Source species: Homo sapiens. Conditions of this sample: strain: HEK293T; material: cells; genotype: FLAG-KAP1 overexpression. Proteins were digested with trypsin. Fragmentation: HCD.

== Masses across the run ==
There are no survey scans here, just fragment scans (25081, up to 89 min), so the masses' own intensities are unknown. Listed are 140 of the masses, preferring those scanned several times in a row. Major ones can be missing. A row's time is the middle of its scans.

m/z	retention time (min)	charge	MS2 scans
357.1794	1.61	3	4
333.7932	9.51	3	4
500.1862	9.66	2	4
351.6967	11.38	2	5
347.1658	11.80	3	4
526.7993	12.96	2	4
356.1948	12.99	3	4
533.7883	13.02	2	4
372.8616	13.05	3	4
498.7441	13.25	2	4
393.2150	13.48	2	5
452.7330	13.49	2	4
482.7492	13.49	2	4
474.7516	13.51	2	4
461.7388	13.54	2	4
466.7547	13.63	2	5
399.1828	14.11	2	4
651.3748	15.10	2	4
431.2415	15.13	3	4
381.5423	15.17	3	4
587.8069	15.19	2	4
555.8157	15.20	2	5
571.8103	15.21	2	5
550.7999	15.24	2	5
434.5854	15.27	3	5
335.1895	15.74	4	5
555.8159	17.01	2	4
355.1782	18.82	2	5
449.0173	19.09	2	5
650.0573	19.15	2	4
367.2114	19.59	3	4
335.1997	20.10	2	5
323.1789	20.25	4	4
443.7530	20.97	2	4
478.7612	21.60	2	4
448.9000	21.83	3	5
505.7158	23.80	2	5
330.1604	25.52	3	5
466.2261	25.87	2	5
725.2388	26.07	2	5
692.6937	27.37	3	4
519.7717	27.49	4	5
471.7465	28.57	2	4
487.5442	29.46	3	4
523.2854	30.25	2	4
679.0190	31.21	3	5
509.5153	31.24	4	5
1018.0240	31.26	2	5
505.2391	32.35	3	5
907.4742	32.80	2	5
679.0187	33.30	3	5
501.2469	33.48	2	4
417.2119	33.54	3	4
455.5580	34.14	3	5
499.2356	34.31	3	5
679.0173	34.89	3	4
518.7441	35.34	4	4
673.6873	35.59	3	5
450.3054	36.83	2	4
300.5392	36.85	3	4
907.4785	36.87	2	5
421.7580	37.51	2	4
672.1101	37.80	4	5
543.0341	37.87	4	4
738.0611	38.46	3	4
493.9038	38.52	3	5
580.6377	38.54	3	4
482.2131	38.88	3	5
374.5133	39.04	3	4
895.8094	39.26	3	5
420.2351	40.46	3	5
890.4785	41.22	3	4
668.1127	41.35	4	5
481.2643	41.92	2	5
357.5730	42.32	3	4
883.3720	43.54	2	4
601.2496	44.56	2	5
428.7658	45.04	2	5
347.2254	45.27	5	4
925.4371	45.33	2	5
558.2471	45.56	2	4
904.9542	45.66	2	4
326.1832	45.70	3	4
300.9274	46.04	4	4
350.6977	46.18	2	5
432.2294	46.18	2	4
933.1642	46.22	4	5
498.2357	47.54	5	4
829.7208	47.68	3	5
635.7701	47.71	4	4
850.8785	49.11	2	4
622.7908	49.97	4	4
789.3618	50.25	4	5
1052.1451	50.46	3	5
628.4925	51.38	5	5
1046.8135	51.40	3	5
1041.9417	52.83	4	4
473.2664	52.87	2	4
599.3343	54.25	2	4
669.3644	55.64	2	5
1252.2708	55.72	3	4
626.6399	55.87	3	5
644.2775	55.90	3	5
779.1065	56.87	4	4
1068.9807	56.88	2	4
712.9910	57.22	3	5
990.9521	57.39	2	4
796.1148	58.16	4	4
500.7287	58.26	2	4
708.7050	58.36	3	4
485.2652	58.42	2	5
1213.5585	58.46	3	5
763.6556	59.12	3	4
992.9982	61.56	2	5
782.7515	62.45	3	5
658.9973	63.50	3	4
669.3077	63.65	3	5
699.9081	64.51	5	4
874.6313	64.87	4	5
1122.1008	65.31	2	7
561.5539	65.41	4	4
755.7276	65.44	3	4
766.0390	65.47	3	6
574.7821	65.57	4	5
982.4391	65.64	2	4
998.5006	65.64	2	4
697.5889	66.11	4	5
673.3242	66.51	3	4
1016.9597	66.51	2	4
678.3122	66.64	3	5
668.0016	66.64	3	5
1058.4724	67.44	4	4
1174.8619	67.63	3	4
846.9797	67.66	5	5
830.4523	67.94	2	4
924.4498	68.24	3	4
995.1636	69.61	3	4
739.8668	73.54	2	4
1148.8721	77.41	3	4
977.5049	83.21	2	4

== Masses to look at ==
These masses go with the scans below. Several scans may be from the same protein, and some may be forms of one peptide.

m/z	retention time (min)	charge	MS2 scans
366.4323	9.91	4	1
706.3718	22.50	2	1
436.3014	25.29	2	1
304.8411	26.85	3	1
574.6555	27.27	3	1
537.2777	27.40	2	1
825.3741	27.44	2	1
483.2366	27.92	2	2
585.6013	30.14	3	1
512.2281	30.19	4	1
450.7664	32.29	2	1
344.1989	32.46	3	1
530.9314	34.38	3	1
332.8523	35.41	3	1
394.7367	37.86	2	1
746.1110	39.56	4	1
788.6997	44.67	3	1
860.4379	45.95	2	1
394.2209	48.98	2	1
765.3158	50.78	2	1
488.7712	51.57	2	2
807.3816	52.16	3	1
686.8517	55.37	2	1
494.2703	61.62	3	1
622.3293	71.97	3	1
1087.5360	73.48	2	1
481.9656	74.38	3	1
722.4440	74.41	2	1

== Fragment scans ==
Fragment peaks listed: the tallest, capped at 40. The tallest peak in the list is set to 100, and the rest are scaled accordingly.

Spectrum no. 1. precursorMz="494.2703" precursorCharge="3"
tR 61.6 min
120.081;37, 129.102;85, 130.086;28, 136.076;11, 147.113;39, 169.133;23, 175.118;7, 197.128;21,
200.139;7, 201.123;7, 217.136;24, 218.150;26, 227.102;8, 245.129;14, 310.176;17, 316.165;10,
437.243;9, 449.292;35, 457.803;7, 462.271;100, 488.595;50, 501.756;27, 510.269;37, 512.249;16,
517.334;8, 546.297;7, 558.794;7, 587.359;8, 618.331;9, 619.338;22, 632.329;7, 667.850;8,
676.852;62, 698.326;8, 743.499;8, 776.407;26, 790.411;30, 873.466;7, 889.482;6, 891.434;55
Explained peaks:
- 147.11: y1+ +K
- 218.15: y2+ +A
- 462.27: y4+ +PF
- 619.34: y10++
- 676.85: y11++ +D
- 510.27: b8++
- 558.79: b9++ +P
- 632.33: b10++ +F
- 667.85: b11++ +A
- 129.10: y1-H2O+
- 130.09: y1-NH3+
- 200.14: y2-H2O+
- 201.12: y2-NH3+
- 227.10: b2-NH3+
- 501.76: b8-NH3++
- 488.60: precursor-NH3+++
- 245.13: PF internal
- 316.17: PFA internal
- 120.08: imm(F)
ID: KDFFRLPDPFAK
Confidence in the match: almost certain
Competing matches: n/a

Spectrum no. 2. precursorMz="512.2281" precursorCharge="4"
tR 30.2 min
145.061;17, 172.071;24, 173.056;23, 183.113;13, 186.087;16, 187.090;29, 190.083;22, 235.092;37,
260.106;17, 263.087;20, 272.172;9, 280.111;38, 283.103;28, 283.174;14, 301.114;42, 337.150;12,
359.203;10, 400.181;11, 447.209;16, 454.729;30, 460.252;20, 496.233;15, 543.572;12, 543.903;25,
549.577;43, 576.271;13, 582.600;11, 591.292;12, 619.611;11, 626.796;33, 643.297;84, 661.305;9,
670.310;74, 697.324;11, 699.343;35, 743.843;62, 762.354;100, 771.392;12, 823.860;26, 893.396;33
Explained peaks:
- 272.17: y2+ +PR
- 643.30: y5+ +PC[+57.0215]N
- 771.39: y6+ +K
- 454.73: y7++ +H
- 576.27: y9++ +QD
- 626.80: y10++ +T
- 670.31: y11++ +S
- 447.21: y11+++
- 743.84: y12++ +F
- 496.23: y12+++
- 823.86: y13++ +C[+57.0215]
- 549.58: y13+++
- 582.60: y14+++ +V
- 173.06: b2+ +N[+0.9840]G
- 301.11: b3+ +Q
- 400.18: b4+ +V
- 661.31: y11-H2O++
- 283.10: b3-H2O+
- 145.06: a2+
- 186.09: GQ internal
- 260.11: VC[+57.0215] internal
ID: N[+0.9840]GQVC[+57.0215]FSTQDHKPC[+57.0215]NPR
Confidence in the match: highly likely
Competing matches: NGQ[+0.9840]VC[+57.0215]FSTQDHKPC[+57.0215]NPR (less likely)

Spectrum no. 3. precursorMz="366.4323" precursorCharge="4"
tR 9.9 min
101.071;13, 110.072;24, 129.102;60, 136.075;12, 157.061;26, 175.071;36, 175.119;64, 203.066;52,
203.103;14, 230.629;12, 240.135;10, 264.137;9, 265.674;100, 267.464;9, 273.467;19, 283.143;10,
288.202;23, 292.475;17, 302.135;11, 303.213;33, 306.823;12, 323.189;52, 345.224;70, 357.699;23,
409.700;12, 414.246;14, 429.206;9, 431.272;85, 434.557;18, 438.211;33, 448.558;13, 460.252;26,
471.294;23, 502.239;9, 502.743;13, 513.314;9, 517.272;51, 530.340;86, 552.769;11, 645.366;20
Explained peaks:
- 175.12: y1+ +R
- 288.20: y2+ +L
- 345.22: y3+ +G
- 460.25: y4+ +N[+0.9840]
- 230.63: y4++
- 517.27: y5+ +G
- 552.77: y11++
- 409.70: b7++
- 273.47: b7+++
- 438.21: b8++ +G
- 292.48: b8+++
- 502.24: b10++ +AG
- 429.21: b8-H2O++
- 203.10: a2+
- 110.07: imm(H)
ID: TEKHNAHGAGN[+0.9840]GLR
Confidence in the match: almost certain
Competing matches: n/a

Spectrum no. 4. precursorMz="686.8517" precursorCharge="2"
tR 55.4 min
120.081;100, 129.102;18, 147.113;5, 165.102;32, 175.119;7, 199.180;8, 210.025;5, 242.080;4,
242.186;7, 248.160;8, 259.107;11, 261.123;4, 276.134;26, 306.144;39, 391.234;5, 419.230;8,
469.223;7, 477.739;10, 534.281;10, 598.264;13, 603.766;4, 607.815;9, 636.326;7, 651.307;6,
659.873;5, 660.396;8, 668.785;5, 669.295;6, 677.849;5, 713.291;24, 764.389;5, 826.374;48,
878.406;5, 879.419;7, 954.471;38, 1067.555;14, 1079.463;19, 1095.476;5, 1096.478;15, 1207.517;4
Explained peaks:
- 175.12: y1+ +R
- 469.22: y3+ +YM
- 598.26: y4+ +E
- 713.29: y5+ +D
- 826.37: y6+ +I
- 954.47: y7+ +K
- 477.74: y7++
- 607.82: y9++ +FL
- 636.33: y10++ +G
- 306.14: b3+ +TGF
- 419.23: b4+ +L
- 391.23: a4+
- 677.85: precursor-H2O++
- 242.19: LK internal
- 120.08: imm(F)
ID: TGFLKIDEYMR
Confidence in the match: almost certain
Competing matches: n/a

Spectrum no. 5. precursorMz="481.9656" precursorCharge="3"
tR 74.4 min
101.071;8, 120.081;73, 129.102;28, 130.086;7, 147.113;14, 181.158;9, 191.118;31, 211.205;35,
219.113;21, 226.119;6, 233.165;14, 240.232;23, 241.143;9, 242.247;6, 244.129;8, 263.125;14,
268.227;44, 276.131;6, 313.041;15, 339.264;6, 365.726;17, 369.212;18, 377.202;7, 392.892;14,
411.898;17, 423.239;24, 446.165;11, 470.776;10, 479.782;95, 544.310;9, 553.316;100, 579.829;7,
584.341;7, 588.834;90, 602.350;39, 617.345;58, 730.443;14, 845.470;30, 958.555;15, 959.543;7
Explained peaks:
- 147.11: y1+ +K
- 377.20: y3+ +TE
- 602.35: y5+ +PK
- 730.44: y6+ +K
- 365.73: y6++
- 845.47: y7+ +D
- 423.24: y7++
- 958.56: y8+ +L
- 479.78: y8++
- 553.32: y9++ +F
- 369.21: y9+++
- 588.83: y10++ +A
- 392.89: y10+++
- 268.23: b1+ +[+210.1984]-G
- 339.26: b2+ +A
- 129.10: y1-H2O+
- 130.09: y1-NH3+
- 584.34: y5-H2O+
- 470.78: y8-H2O++
- 544.31: y9-H2O++
- 579.83: y10-H2O++
- 240.23: a1+
- 191.12: AF-CO internal
- 219.11: AF internal
- 244.13: DK internal
- 120.08: imm(F)
ID: [+210.1984]-GAFLDKPKTEK
Confidence in the match: highly likely
Competing matches: n/a

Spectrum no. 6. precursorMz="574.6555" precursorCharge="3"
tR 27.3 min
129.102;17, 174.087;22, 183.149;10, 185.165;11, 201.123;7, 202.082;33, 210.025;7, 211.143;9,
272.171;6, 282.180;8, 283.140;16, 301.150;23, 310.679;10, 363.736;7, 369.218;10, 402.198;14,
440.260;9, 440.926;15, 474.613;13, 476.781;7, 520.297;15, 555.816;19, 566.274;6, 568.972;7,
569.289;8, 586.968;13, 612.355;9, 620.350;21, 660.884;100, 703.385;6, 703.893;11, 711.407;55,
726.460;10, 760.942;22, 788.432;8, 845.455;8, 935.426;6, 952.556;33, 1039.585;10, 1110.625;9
Explained peaks:
- 272.17: y2+ +PR
- 726.46: y6+
- 363.74: y6++
- 952.56: y8+ +PE
- 476.78: y8++
- 1039.59: y9+ +S
- 520.30: y9++
- 1110.63: y10+ +A
- 555.82: y10++
- 612.36: y11++ +L
- 660.88: y12++ +P
- 711.41: y13++ +T
- 760.94: y14++ +V
- 202.08: b2+ +NS
- 301.15: b3+ +V
- 402.20: b4+ +T
- 283.14: b3-H2O+
- 174.09: a2+
- 183.15: PL-CO internal
- 201.12: VT internal
- 211.14: PL internal
- 282.18: PLA internal
ID: NSVTPLASPEPTKKPR
Confidence in the match: almost certain
Competing matches: n/a

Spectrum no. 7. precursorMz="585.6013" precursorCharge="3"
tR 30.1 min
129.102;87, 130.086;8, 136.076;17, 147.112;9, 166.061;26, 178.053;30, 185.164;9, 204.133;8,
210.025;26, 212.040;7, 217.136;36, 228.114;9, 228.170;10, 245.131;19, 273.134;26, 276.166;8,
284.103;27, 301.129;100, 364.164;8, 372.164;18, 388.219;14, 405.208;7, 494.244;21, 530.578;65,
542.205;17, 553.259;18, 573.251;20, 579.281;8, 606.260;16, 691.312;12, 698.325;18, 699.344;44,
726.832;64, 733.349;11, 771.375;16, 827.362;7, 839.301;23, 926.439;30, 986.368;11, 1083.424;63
Explained peaks:
- 147.11: y1+ +K
- 204.13: y2+ +G
- 364.16: y3+ +C[+57.0215]
- 839.30: y7+
- 986.37: y8+ +F
- 1083.42: y9+ +P
- 606.26: y10++ +K
- 691.31: y12++ +AV
- 726.83: y13++ +A
- 530.58: y14+++ +H
- 301.13: b2+ +YH
- 372.16: b3+ +A
- 129.10: y1-H2O+
- 130.09: y1-NH3+
- 273.13: a2+
- 228.17: VK internal
- 136.08: imm(Y)
ID: YHAAVKPFGC[+57.0215]EEC[+57.0215]GK with an M+2 precursor
Confidence in the match: almost certain
Competing matches: n/a

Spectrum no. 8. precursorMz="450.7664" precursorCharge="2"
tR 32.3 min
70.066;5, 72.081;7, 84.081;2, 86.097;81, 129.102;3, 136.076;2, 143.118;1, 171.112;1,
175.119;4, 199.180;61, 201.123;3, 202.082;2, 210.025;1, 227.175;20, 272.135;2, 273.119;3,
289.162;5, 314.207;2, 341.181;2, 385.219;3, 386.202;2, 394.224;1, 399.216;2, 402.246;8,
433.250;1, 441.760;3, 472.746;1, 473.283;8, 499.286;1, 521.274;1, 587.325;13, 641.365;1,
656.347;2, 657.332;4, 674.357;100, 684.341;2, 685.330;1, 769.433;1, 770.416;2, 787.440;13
Explained peaks:
- 175.12: y1+ +R
- 289.16: y2+ +N
- 402.25: y3+ +I
- 473.28: y4+ +A
- 587.33: y5+ +N
- 674.36: y6+ +S
- 787.44: y7+ +L
- 394.22: y7++
- 227.18: b2+ +LL
- 314.21: b3+ +S
- 499.29: b5+ +NA
- 272.14: y2-NH3+
- 385.22: y3-NH3+
- 656.35: y6-H2O+
- 657.33: y6-NH3+
- 769.43: y7-H2O+
- 770.42: y7-NH3+
- 199.18: a2+
- 441.76: precursor-H2O++
- 201.12: LS internal
- 202.08: SN internal
- 273.12: SNA internal
- 386.20: LSNA internal
- 86.10: imm(L/I)
ID: LLSNAINR
Confidence in the match: almost certain
Competing matches: n/a

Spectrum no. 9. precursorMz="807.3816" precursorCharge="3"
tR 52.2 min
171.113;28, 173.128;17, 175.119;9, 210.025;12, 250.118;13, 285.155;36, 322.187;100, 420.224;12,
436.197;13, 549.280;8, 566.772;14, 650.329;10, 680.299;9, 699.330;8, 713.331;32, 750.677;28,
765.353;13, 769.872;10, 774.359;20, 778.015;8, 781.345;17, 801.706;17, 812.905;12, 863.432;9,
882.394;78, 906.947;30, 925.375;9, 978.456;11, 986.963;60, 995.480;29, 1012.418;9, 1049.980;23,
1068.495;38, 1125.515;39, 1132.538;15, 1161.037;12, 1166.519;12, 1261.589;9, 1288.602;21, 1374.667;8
Explained peaks:
- 175.12: y1+ +R
- 322.19: y2+ +F
- 680.30: y5+ +NED
- 781.35: y6+ +T
- 882.39: y7+ +T
- 995.48: y8+ +I
- 1132.54: y9+ +H
- 566.77: y9++
- 1261.59: y10+ +E
- 1374.67: y11+ +L
- 812.91: y13++ +HL
- 863.43: y14++ +T
- 906.95: y15++ +S
- 986.96: y16++ +C[+57.0215]
- 1068.50: y17++ +Y
- 1125.52: y18++ +N
- 750.68: y18+++
- 1161.04: y19++ +A
- 774.36: y19+++
- 171.11: b2+ +VA
- 285.16: b3+ +N
- 1288.60: b11+
- 713.33: b12++ +H
- 769.87: b13++ +I
- 1049.98: b18++
- 978.46: y8-NH3+
- 801.71: precursor-NH3+++
ID: VANYC[+57.0215]STHLLEHITTNEDFR
Confidence in the match: almost certain
Competing matches: n/a

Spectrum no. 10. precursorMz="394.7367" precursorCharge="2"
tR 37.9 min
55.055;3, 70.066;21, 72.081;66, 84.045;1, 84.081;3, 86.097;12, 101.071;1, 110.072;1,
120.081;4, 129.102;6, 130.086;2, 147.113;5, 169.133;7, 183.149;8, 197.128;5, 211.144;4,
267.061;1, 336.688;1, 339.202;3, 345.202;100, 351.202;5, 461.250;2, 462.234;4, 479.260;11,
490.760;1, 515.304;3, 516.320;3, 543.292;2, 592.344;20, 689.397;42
Explained peaks:
- 147.11: y1+ +K
- 351.20: y3+ +GF
- 479.26: y4+ +Q
- 592.34: y5+ +L
- 689.40: y6+ +P
- 345.20: y6++
- 197.13: b2+ +VP
- 129.10: y1-H2O+
- 130.09: y1-NH3+
- 461.25: y4-H2O+
- 462.23: y4-NH3+
- 336.69: y6-NH3++
- 169.13: a2+
- 183.15: PL-CO internal
- 211.14: PL internal
- 339.20: PLQ internal
- 543.29: PLQGF internal
- 70.07: imm(P)
- 72.08: imm(V)
- 84.05: imm(Q-NH3)
- 84.08: imm(K-NH3)
- 86.10: imm(L/I)
- 101.07: imm(Q)
- 120.08: imm(F)
ID: VPLQGFK
Confidence in the match: almost certain
Competing matches: n/a

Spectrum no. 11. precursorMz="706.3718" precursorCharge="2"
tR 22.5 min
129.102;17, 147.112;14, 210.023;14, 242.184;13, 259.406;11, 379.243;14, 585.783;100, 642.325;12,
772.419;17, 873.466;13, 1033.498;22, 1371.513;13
Explained peaks:
- 147.11: y1+ +K
- 772.42: y7+
- 873.47: y8+ +T
- 1033.50: y9+ +C[+57.0215]
- 585.78: y10++ +H
- 242.18: b2+ +LK
- 379.24: b3+ +H
- 129.10: y1-H2O+
ID: LKHC[+57.0215]TPDSNIVK
Confidence in the match: highly likely
Competing matches: n/a

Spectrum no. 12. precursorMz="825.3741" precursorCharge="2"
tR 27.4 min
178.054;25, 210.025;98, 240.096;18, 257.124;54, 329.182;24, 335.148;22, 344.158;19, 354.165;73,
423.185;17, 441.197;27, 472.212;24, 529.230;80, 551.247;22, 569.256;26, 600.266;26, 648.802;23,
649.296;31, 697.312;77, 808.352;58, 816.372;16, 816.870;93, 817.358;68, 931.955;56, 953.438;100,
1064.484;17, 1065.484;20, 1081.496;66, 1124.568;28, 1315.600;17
Explained peaks:
- 335.15: y2+ +C[+57.0215]R
- 472.21: y3+ +H
- 529.23: y4+ +G
- 600.27: y5+ +A
- 953.44: y8+ +QPQ
- 1081.50: y9+ +Q
- 648.80: y11++ +SQ
- 354.17: b3+ +[-17.0265]-QEL
- 441.20: b4+ +S
- 569.26: b5+ +Q
- 697.31: b6+ +Q
- 1315.60: b12+
- 423.19: b4-H2O+
- 551.25: b5-H2O+
- 808.35: b7-NH3+
- 649.30: b12-H2O++
- 816.37: precursor-H2O++
- 816.87: precursor-NH3++
- 257.12: QQ internal
- 329.18: LSQ internal
- 344.16: SQQ internal
ID: [-17.0265]-QELSQQQPQAGHC[+57.0215]R
Confidence in the match: almost certain
Competing matches: n/a

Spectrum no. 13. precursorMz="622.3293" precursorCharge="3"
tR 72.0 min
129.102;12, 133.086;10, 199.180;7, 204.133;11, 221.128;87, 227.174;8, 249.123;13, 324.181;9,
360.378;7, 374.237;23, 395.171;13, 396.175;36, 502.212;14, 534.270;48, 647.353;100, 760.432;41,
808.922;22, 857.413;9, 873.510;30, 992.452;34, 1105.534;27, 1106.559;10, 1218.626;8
Explained peaks:
- 204.13: y2+ +GK
- 374.24: y4+ +GL
- 534.27: y5+ +C[+57.0215]
- 647.35: y6+ +I
- 324.18: y6++
- 760.43: y7+ +I
- 873.51: y8+ +L
- 808.92: y14++
- 249.12: b2+ +TF
- 992.45: b8+
- 1105.53: b9+ +L
- 1218.63: b10+ +I
- 129.10: y1-H2O+
- 221.13: a2+
- 199.18: LI-CO internal
- 227.17: LI internal
- 502.21: DEKE internal
ID: TFDEKELELIIC[+57.0215]GLGK
Confidence in the match: highly likely
Competing matches: n/a

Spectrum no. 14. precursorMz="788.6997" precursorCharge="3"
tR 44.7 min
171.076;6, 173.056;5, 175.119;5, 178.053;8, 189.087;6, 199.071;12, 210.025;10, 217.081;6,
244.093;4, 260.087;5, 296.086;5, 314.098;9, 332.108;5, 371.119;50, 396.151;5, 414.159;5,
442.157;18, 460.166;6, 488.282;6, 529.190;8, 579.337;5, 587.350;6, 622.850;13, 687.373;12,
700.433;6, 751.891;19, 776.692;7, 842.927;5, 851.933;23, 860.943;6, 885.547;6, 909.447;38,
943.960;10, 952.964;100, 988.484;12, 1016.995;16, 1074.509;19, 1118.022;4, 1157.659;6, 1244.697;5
Explained peaks:
- 175.12: y1+ +R
- 488.28: y4+ +EAL
- 587.35: y5+ +V
- 700.43: y6+ +L
- 885.55: y8+ +GK
- 1157.66: y11+ +GSQ
- 579.34: y11++
- 1244.70: y12+ +S
- 622.85: y12++
- 687.37: y13++ +E
- 751.89: y14++ +E
- 851.93: y16++ +EA
- 909.45: y17++ +D
- 952.96: y18++ +S
- 988.48: y19++ +A
- 1017.00: y20++ +G
- 1074.51: y21++ +D
- 1118.02: y22++ +S
- 217.08: b2+ +ES
- 332.11: b3+ +D
- 460.17: b5+ +GA
- 842.93: y16-H2O++
- 943.96: y18-H2O++
- 199.07: b2-H2O+
- 314.10: b3-H2O+
- 371.12: b4-H2O+
- 442.16: b5-H2O+
- 529.19: b6-H2O+
- 189.09: a2+
- 173.06: DG internal
- 244.09: DGA internal
- 260.09: SDG internal
ID: ESDGASDEAEESGSQGKLVEALR
Confidence in the match: almost certain
Competing matches: n/a

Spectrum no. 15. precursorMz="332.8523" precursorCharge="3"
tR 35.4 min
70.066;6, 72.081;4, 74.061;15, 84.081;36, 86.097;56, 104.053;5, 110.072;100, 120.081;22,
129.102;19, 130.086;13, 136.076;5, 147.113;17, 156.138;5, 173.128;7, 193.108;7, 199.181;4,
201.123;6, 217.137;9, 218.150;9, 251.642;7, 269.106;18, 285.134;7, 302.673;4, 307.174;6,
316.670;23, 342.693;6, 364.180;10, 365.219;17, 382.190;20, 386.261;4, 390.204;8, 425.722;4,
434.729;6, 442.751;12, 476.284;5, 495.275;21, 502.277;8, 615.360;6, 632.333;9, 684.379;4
Explained peaks:
- 147.11: y1+ +K
- 74.06: y1++
- 218.15: y2+ +A
- 365.22: y3+ +F
- 502.28: y4+ +H
- 251.64: y4++
- 615.36: y5+ +L
- 269.11: b2+ +HM
- 382.19: b3+ +I
- 495.28: b4+ +L
- 632.33: b5+ +H
- 316.67: b5++
- 390.20: b6++ +F
- 425.72: b7++ +A
- 129.10: y1-H2O+
- 130.09: y1-NH3+
- 201.12: y2-NH3+
- 364.18: b3-H2O+
- 285.13: HF internal
- 84.08: imm(K-NH3)
- 86.10: imm(L/I)
- 104.05: imm(M)
- 110.07: imm(H)
- 120.08: imm(F)
ID: HMILHFAK
Confidence in the match: almost certain
Competing matches: n/a

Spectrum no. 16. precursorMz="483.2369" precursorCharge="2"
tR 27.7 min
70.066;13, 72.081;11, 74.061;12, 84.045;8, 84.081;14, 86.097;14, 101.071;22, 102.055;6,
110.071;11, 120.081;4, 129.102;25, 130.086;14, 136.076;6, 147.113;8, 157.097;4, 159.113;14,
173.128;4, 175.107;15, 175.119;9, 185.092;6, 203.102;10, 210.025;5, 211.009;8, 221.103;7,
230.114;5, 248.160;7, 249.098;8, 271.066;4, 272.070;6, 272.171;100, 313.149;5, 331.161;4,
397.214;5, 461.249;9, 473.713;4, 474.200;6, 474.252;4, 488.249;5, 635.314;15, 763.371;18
Explained peaks:
- 175.12: y1+ +R
- 272.17: y2+ +P
- 488.25: y4+ +TD
- 635.31: y5+ +F
- 763.37: y6+ +Q
- 203.10: b2+ +TT
- 331.16: b3+ +Q
- 185.09: b2-H2O+
- 313.15: b3-H2O+
- 74.06: a1+
- 175.11: a2+
- 230.11: TQ internal
- 70.07: imm(P)
- 84.05: imm(Q-NH3)
- 101.07: imm(Q)
- 120.08: imm(F)
ID: TTQFTDPR
Confidence in the match: almost certain
Competing matches: n/a

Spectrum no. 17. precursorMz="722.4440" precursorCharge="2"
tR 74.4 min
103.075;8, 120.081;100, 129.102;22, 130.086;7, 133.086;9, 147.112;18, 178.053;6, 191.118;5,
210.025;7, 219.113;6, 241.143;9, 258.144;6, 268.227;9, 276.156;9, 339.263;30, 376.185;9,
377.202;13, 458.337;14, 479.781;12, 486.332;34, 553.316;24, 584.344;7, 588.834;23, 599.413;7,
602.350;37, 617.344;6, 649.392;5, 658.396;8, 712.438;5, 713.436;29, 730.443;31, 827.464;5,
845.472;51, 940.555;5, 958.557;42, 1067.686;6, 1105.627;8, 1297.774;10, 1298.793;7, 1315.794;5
The same neutral mass as scan 5, in a different charge state and at about the same time. Shared peaks include that scan's y3+, y5+, y6+, y7+, y8+, y8++, y9++ and y10++.
Explained peaks:
- 147.11: y1+ +K
- 276.16: y2+ +E
- 377.20: y3+ +T
- 602.35: y5+ +PK
- 730.44: y6+ +K
- 845.47: y7+ +D
- 958.56: y8+ +L
- 479.78: y8++
- 1105.63: y9+ +F
- 553.32: y9++
- 588.83: y10++ +A
- 268.23: b1+ +[+210.1984]-G
- 339.26: b2+ +A
- 486.33: b3+ +F
- 599.41: b4+ +L
- 1067.69: b8+
- 1297.77: b10+ +TE
- 649.39: b10++
- 129.10: y1-H2O+
- 130.09: y1-NH3+
- 258.14: y2-H2O+
- 584.34: y5-H2O+
- 712.44: y6-H2O+
- 827.46: y7-H2O+
- 458.34: a3+
- 713.44: precursor-H2O++
- 191.12: AF-CO internal
- 219.11: AF internal
- 376.19: FLD internal
- 120.08: imm(F)
ID: [+210.1984]-GAFLDKPKTEK
Confidence in the match: highly likely
Competing matches: n/a

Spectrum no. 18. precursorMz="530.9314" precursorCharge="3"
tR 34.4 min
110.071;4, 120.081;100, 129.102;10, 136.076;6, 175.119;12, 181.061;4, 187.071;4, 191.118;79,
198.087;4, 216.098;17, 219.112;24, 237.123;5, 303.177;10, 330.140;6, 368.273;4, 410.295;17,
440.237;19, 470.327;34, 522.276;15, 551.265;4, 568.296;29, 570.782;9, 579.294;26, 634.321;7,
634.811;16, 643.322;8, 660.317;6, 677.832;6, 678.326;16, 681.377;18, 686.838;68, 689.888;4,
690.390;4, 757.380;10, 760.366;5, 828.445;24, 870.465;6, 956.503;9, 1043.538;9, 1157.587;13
Explained peaks:
- 175.12: y1+ +R
- 303.18: y2+ +Q
- 440.24: y3+ +H
- 568.30: y4+ +Q
- 681.38: y5+ +I
- 828.45: y6+ +F
- 956.50: y7+ +Q
- 1043.54: y8+ +S
- 522.28: y8++
- 1157.59: y9+ +N
- 579.29: y9++
- 643.32: y10++ +Q
- 686.84: y11++ +S
- 760.37: y12++ +F
- 219.11: b2+ +AF
- 551.27: y4-NH3+
- 570.78: y9-NH3++
- 634.32: y10-H2O++
- 634.81: y10-NH3++
- 677.83: y11-H2O++
- 678.33: y11-NH3++
- 191.12: a2+
- 198.09: SQ-H2O internal
- 216.10: SQ internal
- 330.14: SQN internal
- 110.07: imm(H)
- 120.08: imm(F)
ID: AFSQNSQFIQHQR
Confidence in the match: almost certain
Competing matches: n/a

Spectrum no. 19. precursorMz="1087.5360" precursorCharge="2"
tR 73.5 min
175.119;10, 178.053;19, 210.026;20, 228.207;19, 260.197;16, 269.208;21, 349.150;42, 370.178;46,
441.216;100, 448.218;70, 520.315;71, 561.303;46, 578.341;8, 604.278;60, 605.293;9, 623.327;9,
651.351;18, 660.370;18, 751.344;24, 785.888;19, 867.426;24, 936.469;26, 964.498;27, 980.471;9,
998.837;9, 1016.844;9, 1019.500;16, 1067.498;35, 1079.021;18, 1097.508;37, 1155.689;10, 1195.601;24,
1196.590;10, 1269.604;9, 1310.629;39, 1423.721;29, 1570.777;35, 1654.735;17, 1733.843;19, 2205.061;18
Explained peaks:
- 260.20: y2+ +LK
- 520.32: y4+ +PY
- 651.35: y5+ +M
- 980.47: y8+ +AEE
- 1067.50: y9+ +S
- 1195.60: y10+ +K
- 1310.63: y11+ +D
- 1423.72: y12+ +L
- 1570.78: y13+ +F
- 785.89: y13++
- 1733.84: y14+ +Y
- 867.43: y14++
- 370.18: b3+ +C[+39.9949]LL
- 441.22: b4+ +A
- 604.28: b5+ +Y
- 751.34: b6+ +F
- 1654.74: b14+
- 1079.02: precursor-NH3++
ID: C[+39.9949]LLAYFLDKSAEEMPYLK
Confidence in the match: more likely than not
Competing matches: n/a

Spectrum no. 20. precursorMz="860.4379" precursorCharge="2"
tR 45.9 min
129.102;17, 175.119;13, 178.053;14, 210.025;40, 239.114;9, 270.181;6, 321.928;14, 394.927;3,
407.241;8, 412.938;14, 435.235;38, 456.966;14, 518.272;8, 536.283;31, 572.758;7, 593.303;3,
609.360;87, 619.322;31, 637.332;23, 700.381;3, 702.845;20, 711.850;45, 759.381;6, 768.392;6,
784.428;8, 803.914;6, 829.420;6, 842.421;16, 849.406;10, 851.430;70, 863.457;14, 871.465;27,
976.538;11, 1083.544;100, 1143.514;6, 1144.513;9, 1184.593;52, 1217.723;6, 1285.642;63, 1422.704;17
Explained peaks:
- 175.12: y1+ +R
- 784.43: y7+
- 871.47: y8+ +S
- 1083.54: y10+ +PD
- 1184.59: y11+ +T
- 1285.64: y12+ +T
- 1422.70: y13+ +H
- 711.85: y13++
- 768.39: y14++ +L
- 803.91: y15++ +A
- 435.24: b4+
- 536.28: b5+ +T
- 637.33: b6+ +T
- 849.41: b8+ +PD
- 702.85: y13-H2O++
- 759.38: y14-H2O++
- 518.27: b5-H2O+
- 619.32: b6-H2O+
- 270.18: a3+
- 407.24: a4+
- 851.43: precursor-H2O++
- 239.11: HT internal
ID: [+42.0106]-AALHTTPDSPAAQLER
Confidence in the match: almost certain
Competing matches: n/a

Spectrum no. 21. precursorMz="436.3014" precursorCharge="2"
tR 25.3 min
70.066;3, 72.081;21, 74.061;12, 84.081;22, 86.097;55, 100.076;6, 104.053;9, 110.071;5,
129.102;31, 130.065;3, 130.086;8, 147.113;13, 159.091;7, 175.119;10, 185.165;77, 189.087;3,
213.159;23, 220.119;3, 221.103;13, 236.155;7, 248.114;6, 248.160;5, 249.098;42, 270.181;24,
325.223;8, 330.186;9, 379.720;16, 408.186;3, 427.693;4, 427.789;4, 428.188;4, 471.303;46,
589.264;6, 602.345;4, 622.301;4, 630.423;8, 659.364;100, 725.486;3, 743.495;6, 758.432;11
Explained peaks: -
ID: unidentified

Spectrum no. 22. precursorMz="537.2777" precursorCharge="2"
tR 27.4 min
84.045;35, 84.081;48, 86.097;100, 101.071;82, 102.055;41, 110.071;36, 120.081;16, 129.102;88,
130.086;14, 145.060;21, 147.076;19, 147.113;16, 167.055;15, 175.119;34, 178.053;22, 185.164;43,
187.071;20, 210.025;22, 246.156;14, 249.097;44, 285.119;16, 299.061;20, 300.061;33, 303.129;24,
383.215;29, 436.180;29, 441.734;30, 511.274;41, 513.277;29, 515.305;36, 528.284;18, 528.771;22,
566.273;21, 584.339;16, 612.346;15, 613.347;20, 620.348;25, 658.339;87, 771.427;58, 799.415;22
Explained peaks:
- 175.12: y1+ +R
- 246.16: y2+ +A
- 383.22: y3+ +H
- 511.27: y4+ +Q
- 658.34: y5+ +F
- 771.43: y6+ +L
- 303.13: b3+ +SSQ
- 441.73: y7-NH3++
- 285.12: b3-H2O+
- 147.08: a2+
- 528.77: precursor-NH3++
- 84.05: imm(Q-NH3)
- 86.10: imm(L/I)
- 101.07: imm(Q)
- 110.07: imm(H)
- 120.08: imm(F)
ID: SSQLFQHAR
Confidence in the match: almost certain
Competing matches: n/a

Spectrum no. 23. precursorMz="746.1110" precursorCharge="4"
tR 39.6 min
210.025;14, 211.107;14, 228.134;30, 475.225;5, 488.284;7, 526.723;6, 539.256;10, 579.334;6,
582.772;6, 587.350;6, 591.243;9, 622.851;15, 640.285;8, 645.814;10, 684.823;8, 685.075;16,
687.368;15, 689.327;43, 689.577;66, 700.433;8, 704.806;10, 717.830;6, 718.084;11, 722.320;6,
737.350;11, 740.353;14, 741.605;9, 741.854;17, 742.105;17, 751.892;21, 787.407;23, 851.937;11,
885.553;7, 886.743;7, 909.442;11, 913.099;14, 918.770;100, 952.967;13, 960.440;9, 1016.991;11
Relative to scan 14, the neutral mass is about 617.34 Da heavier. Recurring here: that scan's y11++, y12++, y13++, y14++, y16++, y17++, y18++ and y20++.
Explained peaks:
- 488.28: y4+
- 587.35: y5+ +V
- 700.43: y6+ +L
- 885.55: y8+ +GK
- 579.33: y11++ +GSQ
- 622.85: y12++ +S
- 687.37: y13++ +E
- 751.89: y14++ +E
- 787.41: y15++ +A
- 851.94: y16++ +E
- 909.44: y17++ +D
- 952.97: y18++ +S
- 1016.99: y20++ +GA
- 918.77: y26+++
- 689.33: y26++++
- 228.13: b2+ +LN
- 475.23: b8++
- 539.26: b10++ +GA
- 582.77: b11++ +S
- 640.29: b12++ +D
- 704.81: b13++ +E
- 211.11: b2-NH3+
- 741.61: precursor-H2O++++
- 741.85: precursor-NH3++++
- 722.32: PHRESD internal
- 689.58: y26++++ isotope
- 742.11: precursor-NH3++++ isotope
ID: LNPHRESDGASDEAEESGSQGKLVEALR
Confidence in the match: almost certain
Competing matches: n/a

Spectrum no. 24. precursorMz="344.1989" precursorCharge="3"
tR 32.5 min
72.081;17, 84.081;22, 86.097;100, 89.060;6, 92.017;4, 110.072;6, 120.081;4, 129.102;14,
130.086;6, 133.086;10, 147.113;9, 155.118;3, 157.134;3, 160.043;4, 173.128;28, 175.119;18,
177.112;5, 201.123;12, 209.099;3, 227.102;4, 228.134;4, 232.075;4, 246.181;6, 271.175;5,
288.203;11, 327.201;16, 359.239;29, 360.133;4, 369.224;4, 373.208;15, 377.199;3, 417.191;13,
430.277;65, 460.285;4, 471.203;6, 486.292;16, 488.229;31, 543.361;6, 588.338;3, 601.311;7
Explained peaks:
- 175.12: y1+ +R
- 288.20: y2+ +L
- 359.24: y3+ +A
- 430.28: y4+ +A
- 543.36: y5+ +L
- 417.19: b3+ +KQC[+57.0215]
- 209.10: b3++
- 488.23: b4+ +A
- 601.31: b5+ +L
- 271.18: y2-NH3+
- 120.08: b2-H2O++
- 471.20: b4-NH3+
- 232.08: C[+57.0215]A internal
- 327.20: ALAA internal
- 360.13: QC[+57.0215]A internal
- 84.08: imm(K-NH3)
- 86.10: imm(L/I)
ID: KQC[+57.0215]ALAALR
Confidence in the match: almost certain
Competing matches: n/a

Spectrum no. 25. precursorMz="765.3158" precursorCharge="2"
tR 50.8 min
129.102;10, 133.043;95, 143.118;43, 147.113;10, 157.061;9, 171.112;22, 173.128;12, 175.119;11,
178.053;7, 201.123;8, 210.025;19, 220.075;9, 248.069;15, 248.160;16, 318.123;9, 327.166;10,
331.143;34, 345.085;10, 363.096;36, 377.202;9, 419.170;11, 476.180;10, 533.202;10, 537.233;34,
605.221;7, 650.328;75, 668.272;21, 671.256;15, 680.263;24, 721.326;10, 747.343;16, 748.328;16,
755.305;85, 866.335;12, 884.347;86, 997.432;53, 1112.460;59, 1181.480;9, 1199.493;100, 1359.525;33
Explained peaks:
- 147.11: y1+ +K
- 248.16: y2+ +T
- 377.20: y3+ +E
- 537.23: y4+ +C[+57.0215]
- 668.27: y5+ +M
- 755.31: y6+ +S
- 884.35: y7+ +E
- 997.43: y8+ +L
- 1112.46: y9+ +D
- 1199.49: y10+ +S
- 1359.53: y11+ +C[+57.0215]
- 680.26: y11++
- 171.11: b2+ +GL
- 331.14: b3+ +C[+57.0215]
- 533.20: b5+ +SD
- 129.10: y1-H2O+
- 866.34: y7-H2O+
- 1181.48: y10-H2O+
- 671.26: y11-H2O++
- 143.12: a2+
- 220.08: C[+57.0215]S-CO internal
- 248.07: C[+57.0215]S internal
- 345.09: C[+57.0215]SD-H2O internal
- 363.10: C[+57.0215]SD internal
- 476.18: LC[+57.0215]SD internal
- 133.04: imm(C(cam))
ID: GLC[+57.0215]SDLESMC[+57.0215]ETK
Confidence in the match: almost certain
Competing matches: n/a

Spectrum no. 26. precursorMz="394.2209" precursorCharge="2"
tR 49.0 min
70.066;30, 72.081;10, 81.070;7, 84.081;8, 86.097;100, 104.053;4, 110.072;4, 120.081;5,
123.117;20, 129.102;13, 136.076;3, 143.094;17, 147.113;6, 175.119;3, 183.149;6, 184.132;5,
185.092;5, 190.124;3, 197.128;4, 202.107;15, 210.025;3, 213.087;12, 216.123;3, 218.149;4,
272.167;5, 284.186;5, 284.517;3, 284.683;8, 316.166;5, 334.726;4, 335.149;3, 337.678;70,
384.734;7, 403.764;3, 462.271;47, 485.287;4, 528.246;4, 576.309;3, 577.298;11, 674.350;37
Compared with scan 1, this peptide measures about 693.36 Da lighter. Recurring here: that scan's y1+, y2+ and y4+.
Explained peaks:
- 147.11: y1+ +K
- 218.15: y2+ +A
- 462.27: y4+ +PF
- 577.30: y5+ +D
- 674.35: y6+ +P
- 337.68: y6++
- 129.10: y1-H2O+
- 183.15: a2+
- 185.09: PD-CO internal
- 213.09: PD internal
- 316.17: PFA internal
- 528.25: PDPFA internal
- 70.07: imm(P)
- 84.08: imm(K-NH3)
- 86.10: imm(L/I)
- 120.08: imm(F)
ID: LPDPFAK
Confidence in the match: almost certain
Competing matches: n/a

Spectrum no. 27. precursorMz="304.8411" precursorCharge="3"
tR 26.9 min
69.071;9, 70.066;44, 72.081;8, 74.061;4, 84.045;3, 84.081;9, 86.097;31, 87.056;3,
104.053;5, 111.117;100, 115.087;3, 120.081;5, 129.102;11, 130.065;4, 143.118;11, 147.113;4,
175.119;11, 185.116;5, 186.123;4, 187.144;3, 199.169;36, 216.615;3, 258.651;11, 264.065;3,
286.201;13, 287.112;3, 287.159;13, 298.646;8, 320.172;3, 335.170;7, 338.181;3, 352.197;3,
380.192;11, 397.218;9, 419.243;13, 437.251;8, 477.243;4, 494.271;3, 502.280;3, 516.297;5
Explained peaks:
- 175.12: y1+ +R
- 419.24: y3+ +LM
- 516.30: y4+ +P
- 258.65: y4++
- 186.12: b2+ +KG
- 397.22: b4+ +PN
- 494.27: b5+ +P
- 380.19: b4-NH3+
- 477.24: b5-NH3+
- 70.07: imm(P)
- 84.08: imm(K-NH3)
- 86.10: imm(L/I)
- 87.06: imm(N)
- 104.05: imm(M)
ID: KGPNPLMR
Confidence in the match: highly likely
Competing matches: n/a

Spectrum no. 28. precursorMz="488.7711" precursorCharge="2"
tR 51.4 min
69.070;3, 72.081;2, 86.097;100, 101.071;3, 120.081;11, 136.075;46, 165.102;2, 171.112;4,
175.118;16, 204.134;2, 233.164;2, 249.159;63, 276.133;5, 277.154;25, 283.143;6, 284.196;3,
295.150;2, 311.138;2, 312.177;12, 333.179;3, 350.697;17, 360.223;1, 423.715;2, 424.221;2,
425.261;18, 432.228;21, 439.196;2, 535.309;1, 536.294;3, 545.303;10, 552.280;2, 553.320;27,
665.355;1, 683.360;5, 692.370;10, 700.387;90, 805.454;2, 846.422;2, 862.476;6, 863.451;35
Explained peaks:
- 175.12: y1+ +R
- 312.18: y2+ +H
- 425.26: y3+ +L
- 553.32: y4+ +Q
- 700.39: y5+ +F
- 350.70: y5++
- 863.45: y6+ +Y
- 432.23: y6++
- 277.15: b2+ +IY
- 424.22: b3+ +F
- 552.28: b4+ +Q
- 295.15: y2-NH3+
- 535.31: y4-H2O+
- 536.29: y4-NH3+
- 683.36: y5-NH3+
- 846.42: y6-NH3+
- 423.72: y6-NH3++
- 249.16: a2+
- 276.13: FQ internal
- 283.14: YF-CO internal
- 311.14: YF internal
- 439.20: YFQ internal
- 86.10: imm(L/I)
- 101.07: imm(Q)
- 120.08: imm(F)
- 136.08: imm(Y)
ID: IYFQLHR
Confidence in the match: about even
Competing matches: YIFQLHR (less likely)

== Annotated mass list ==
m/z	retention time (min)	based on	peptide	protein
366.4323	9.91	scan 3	TEKHNAHGAGN[+0.9840]GLR	PPM1B
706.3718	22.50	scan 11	LKHC[+57.0215]TPDSNIVK	SMURF2
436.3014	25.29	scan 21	not assigned	-
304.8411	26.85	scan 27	KGPNPLMR	PFKFB3
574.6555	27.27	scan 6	NSVTPLASPEPTKKPR	PFKFB3
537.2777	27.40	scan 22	SSQLFQHAR	ZNF383
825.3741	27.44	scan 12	[-17.0265]-QELSQQQPQAGHC[+57.0215]R	SMURF2
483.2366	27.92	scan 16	TTQFTDPR	SMURF2 (or a close relative)
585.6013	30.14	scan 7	YHAAVKPFGC[+57.0215]EEC[+57.0215]GK with an M+2 precursor	ZNF316
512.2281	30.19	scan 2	N[+0.9840]GQVC[+57.0215]FSTQDHKPC[+57.0215]NPR (site uncertain)	PPM1B
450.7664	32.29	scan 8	LLSNAINR	SMURF2
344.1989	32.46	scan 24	KQC[+57.0215]ALAALR	PFKFB3 (or a close relative)
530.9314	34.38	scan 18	AFSQNSQFIQHQR	ZNF383
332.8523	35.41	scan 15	HMILHFAK	PFKFB3
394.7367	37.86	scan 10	VPLQGFK	SMURF2 (or a close relative)
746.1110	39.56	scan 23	LNPHRESDGASDEAEESGSQGKLVEALR	PPM1B
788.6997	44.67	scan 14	ESDGASDEAEESGSQGKLVEALR	PPM1B
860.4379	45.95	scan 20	[+42.0106]-AALHTTPDSPAAQLER	ZNF316
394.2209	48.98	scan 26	LPDPFAK	SMURF2 (or a close relative)
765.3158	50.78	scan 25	GLC[+57.0215]SDLESMC[+57.0215]ETK	ZNF383 (or a close relative)
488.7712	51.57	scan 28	IYFQLHR (uncertain)	-
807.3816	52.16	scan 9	VANYC[+57.0215]STHLLEHITTNEDFR	PPM1B
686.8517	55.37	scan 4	TGFLKIDEYMR	PPM1B
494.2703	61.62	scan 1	KDFFRLPDPFAK	SMURF2 (or a close relative)
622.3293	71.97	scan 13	TFDEKELELIIC[+57.0215]GLGK	SMURF2
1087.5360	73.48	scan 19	C[+39.9949]LLAYFLDKSAEEMPYLK (uncertain)	PFKFB3, if the peptide is right
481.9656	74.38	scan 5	[+210.1984]-GAFLDKPKTEK	PPM1B
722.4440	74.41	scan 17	[+210.1984]-GAFLDKPKTEK	PPM1B

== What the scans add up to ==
- Scans 1, 8, 10, 11, 12, 13, 16 and 26: 8 peptides of E3 ubiquitin-protein ligase SMURF2 (SMURF2, Q9HAU4). These scans cover residues 27-38, 99-106, 322-329, 381-394, 616-631, 643-654 and 681-687 of its 748 residues. 4 of the peptides could also come from a close relative.
- Scans 2, 3, 4, 5, 9, 14, 17 and 23: 7 peptides of Protein phosphatase 1B (PPM1B, O75688). These scans cover residues 2-23, 67-86, 108-118, 159-175 and 370-397 of its 479 residues.
- Scans 6, 15, 24 and 27: 4 peptides of 6-phosphofructo-2-kinase/fructose-2,6-bisphosphatase 3 (PFKFB3, Q16875). These scans cover residues 100-108, 135-142, 451-458 and 460-475 of its 520 residues. 1 of the peptides could also come from a close relative. Scan 19 may belong here too.
- Scans 7 and 20: 2 peptides of Zinc finger protein 316 (ZNF316, A6NFI3). These scans cover residues 2-17 and 366-380 of its 1004 residues.
- Scans 18, 22 and 25: 3 peptides of Zinc finger protein 383 (ZNF383, Q8NA42). These scans cover residues 74-86, 178-190 and 294-302 of its 475 residues. 1 of the peptides could also come from a close relative.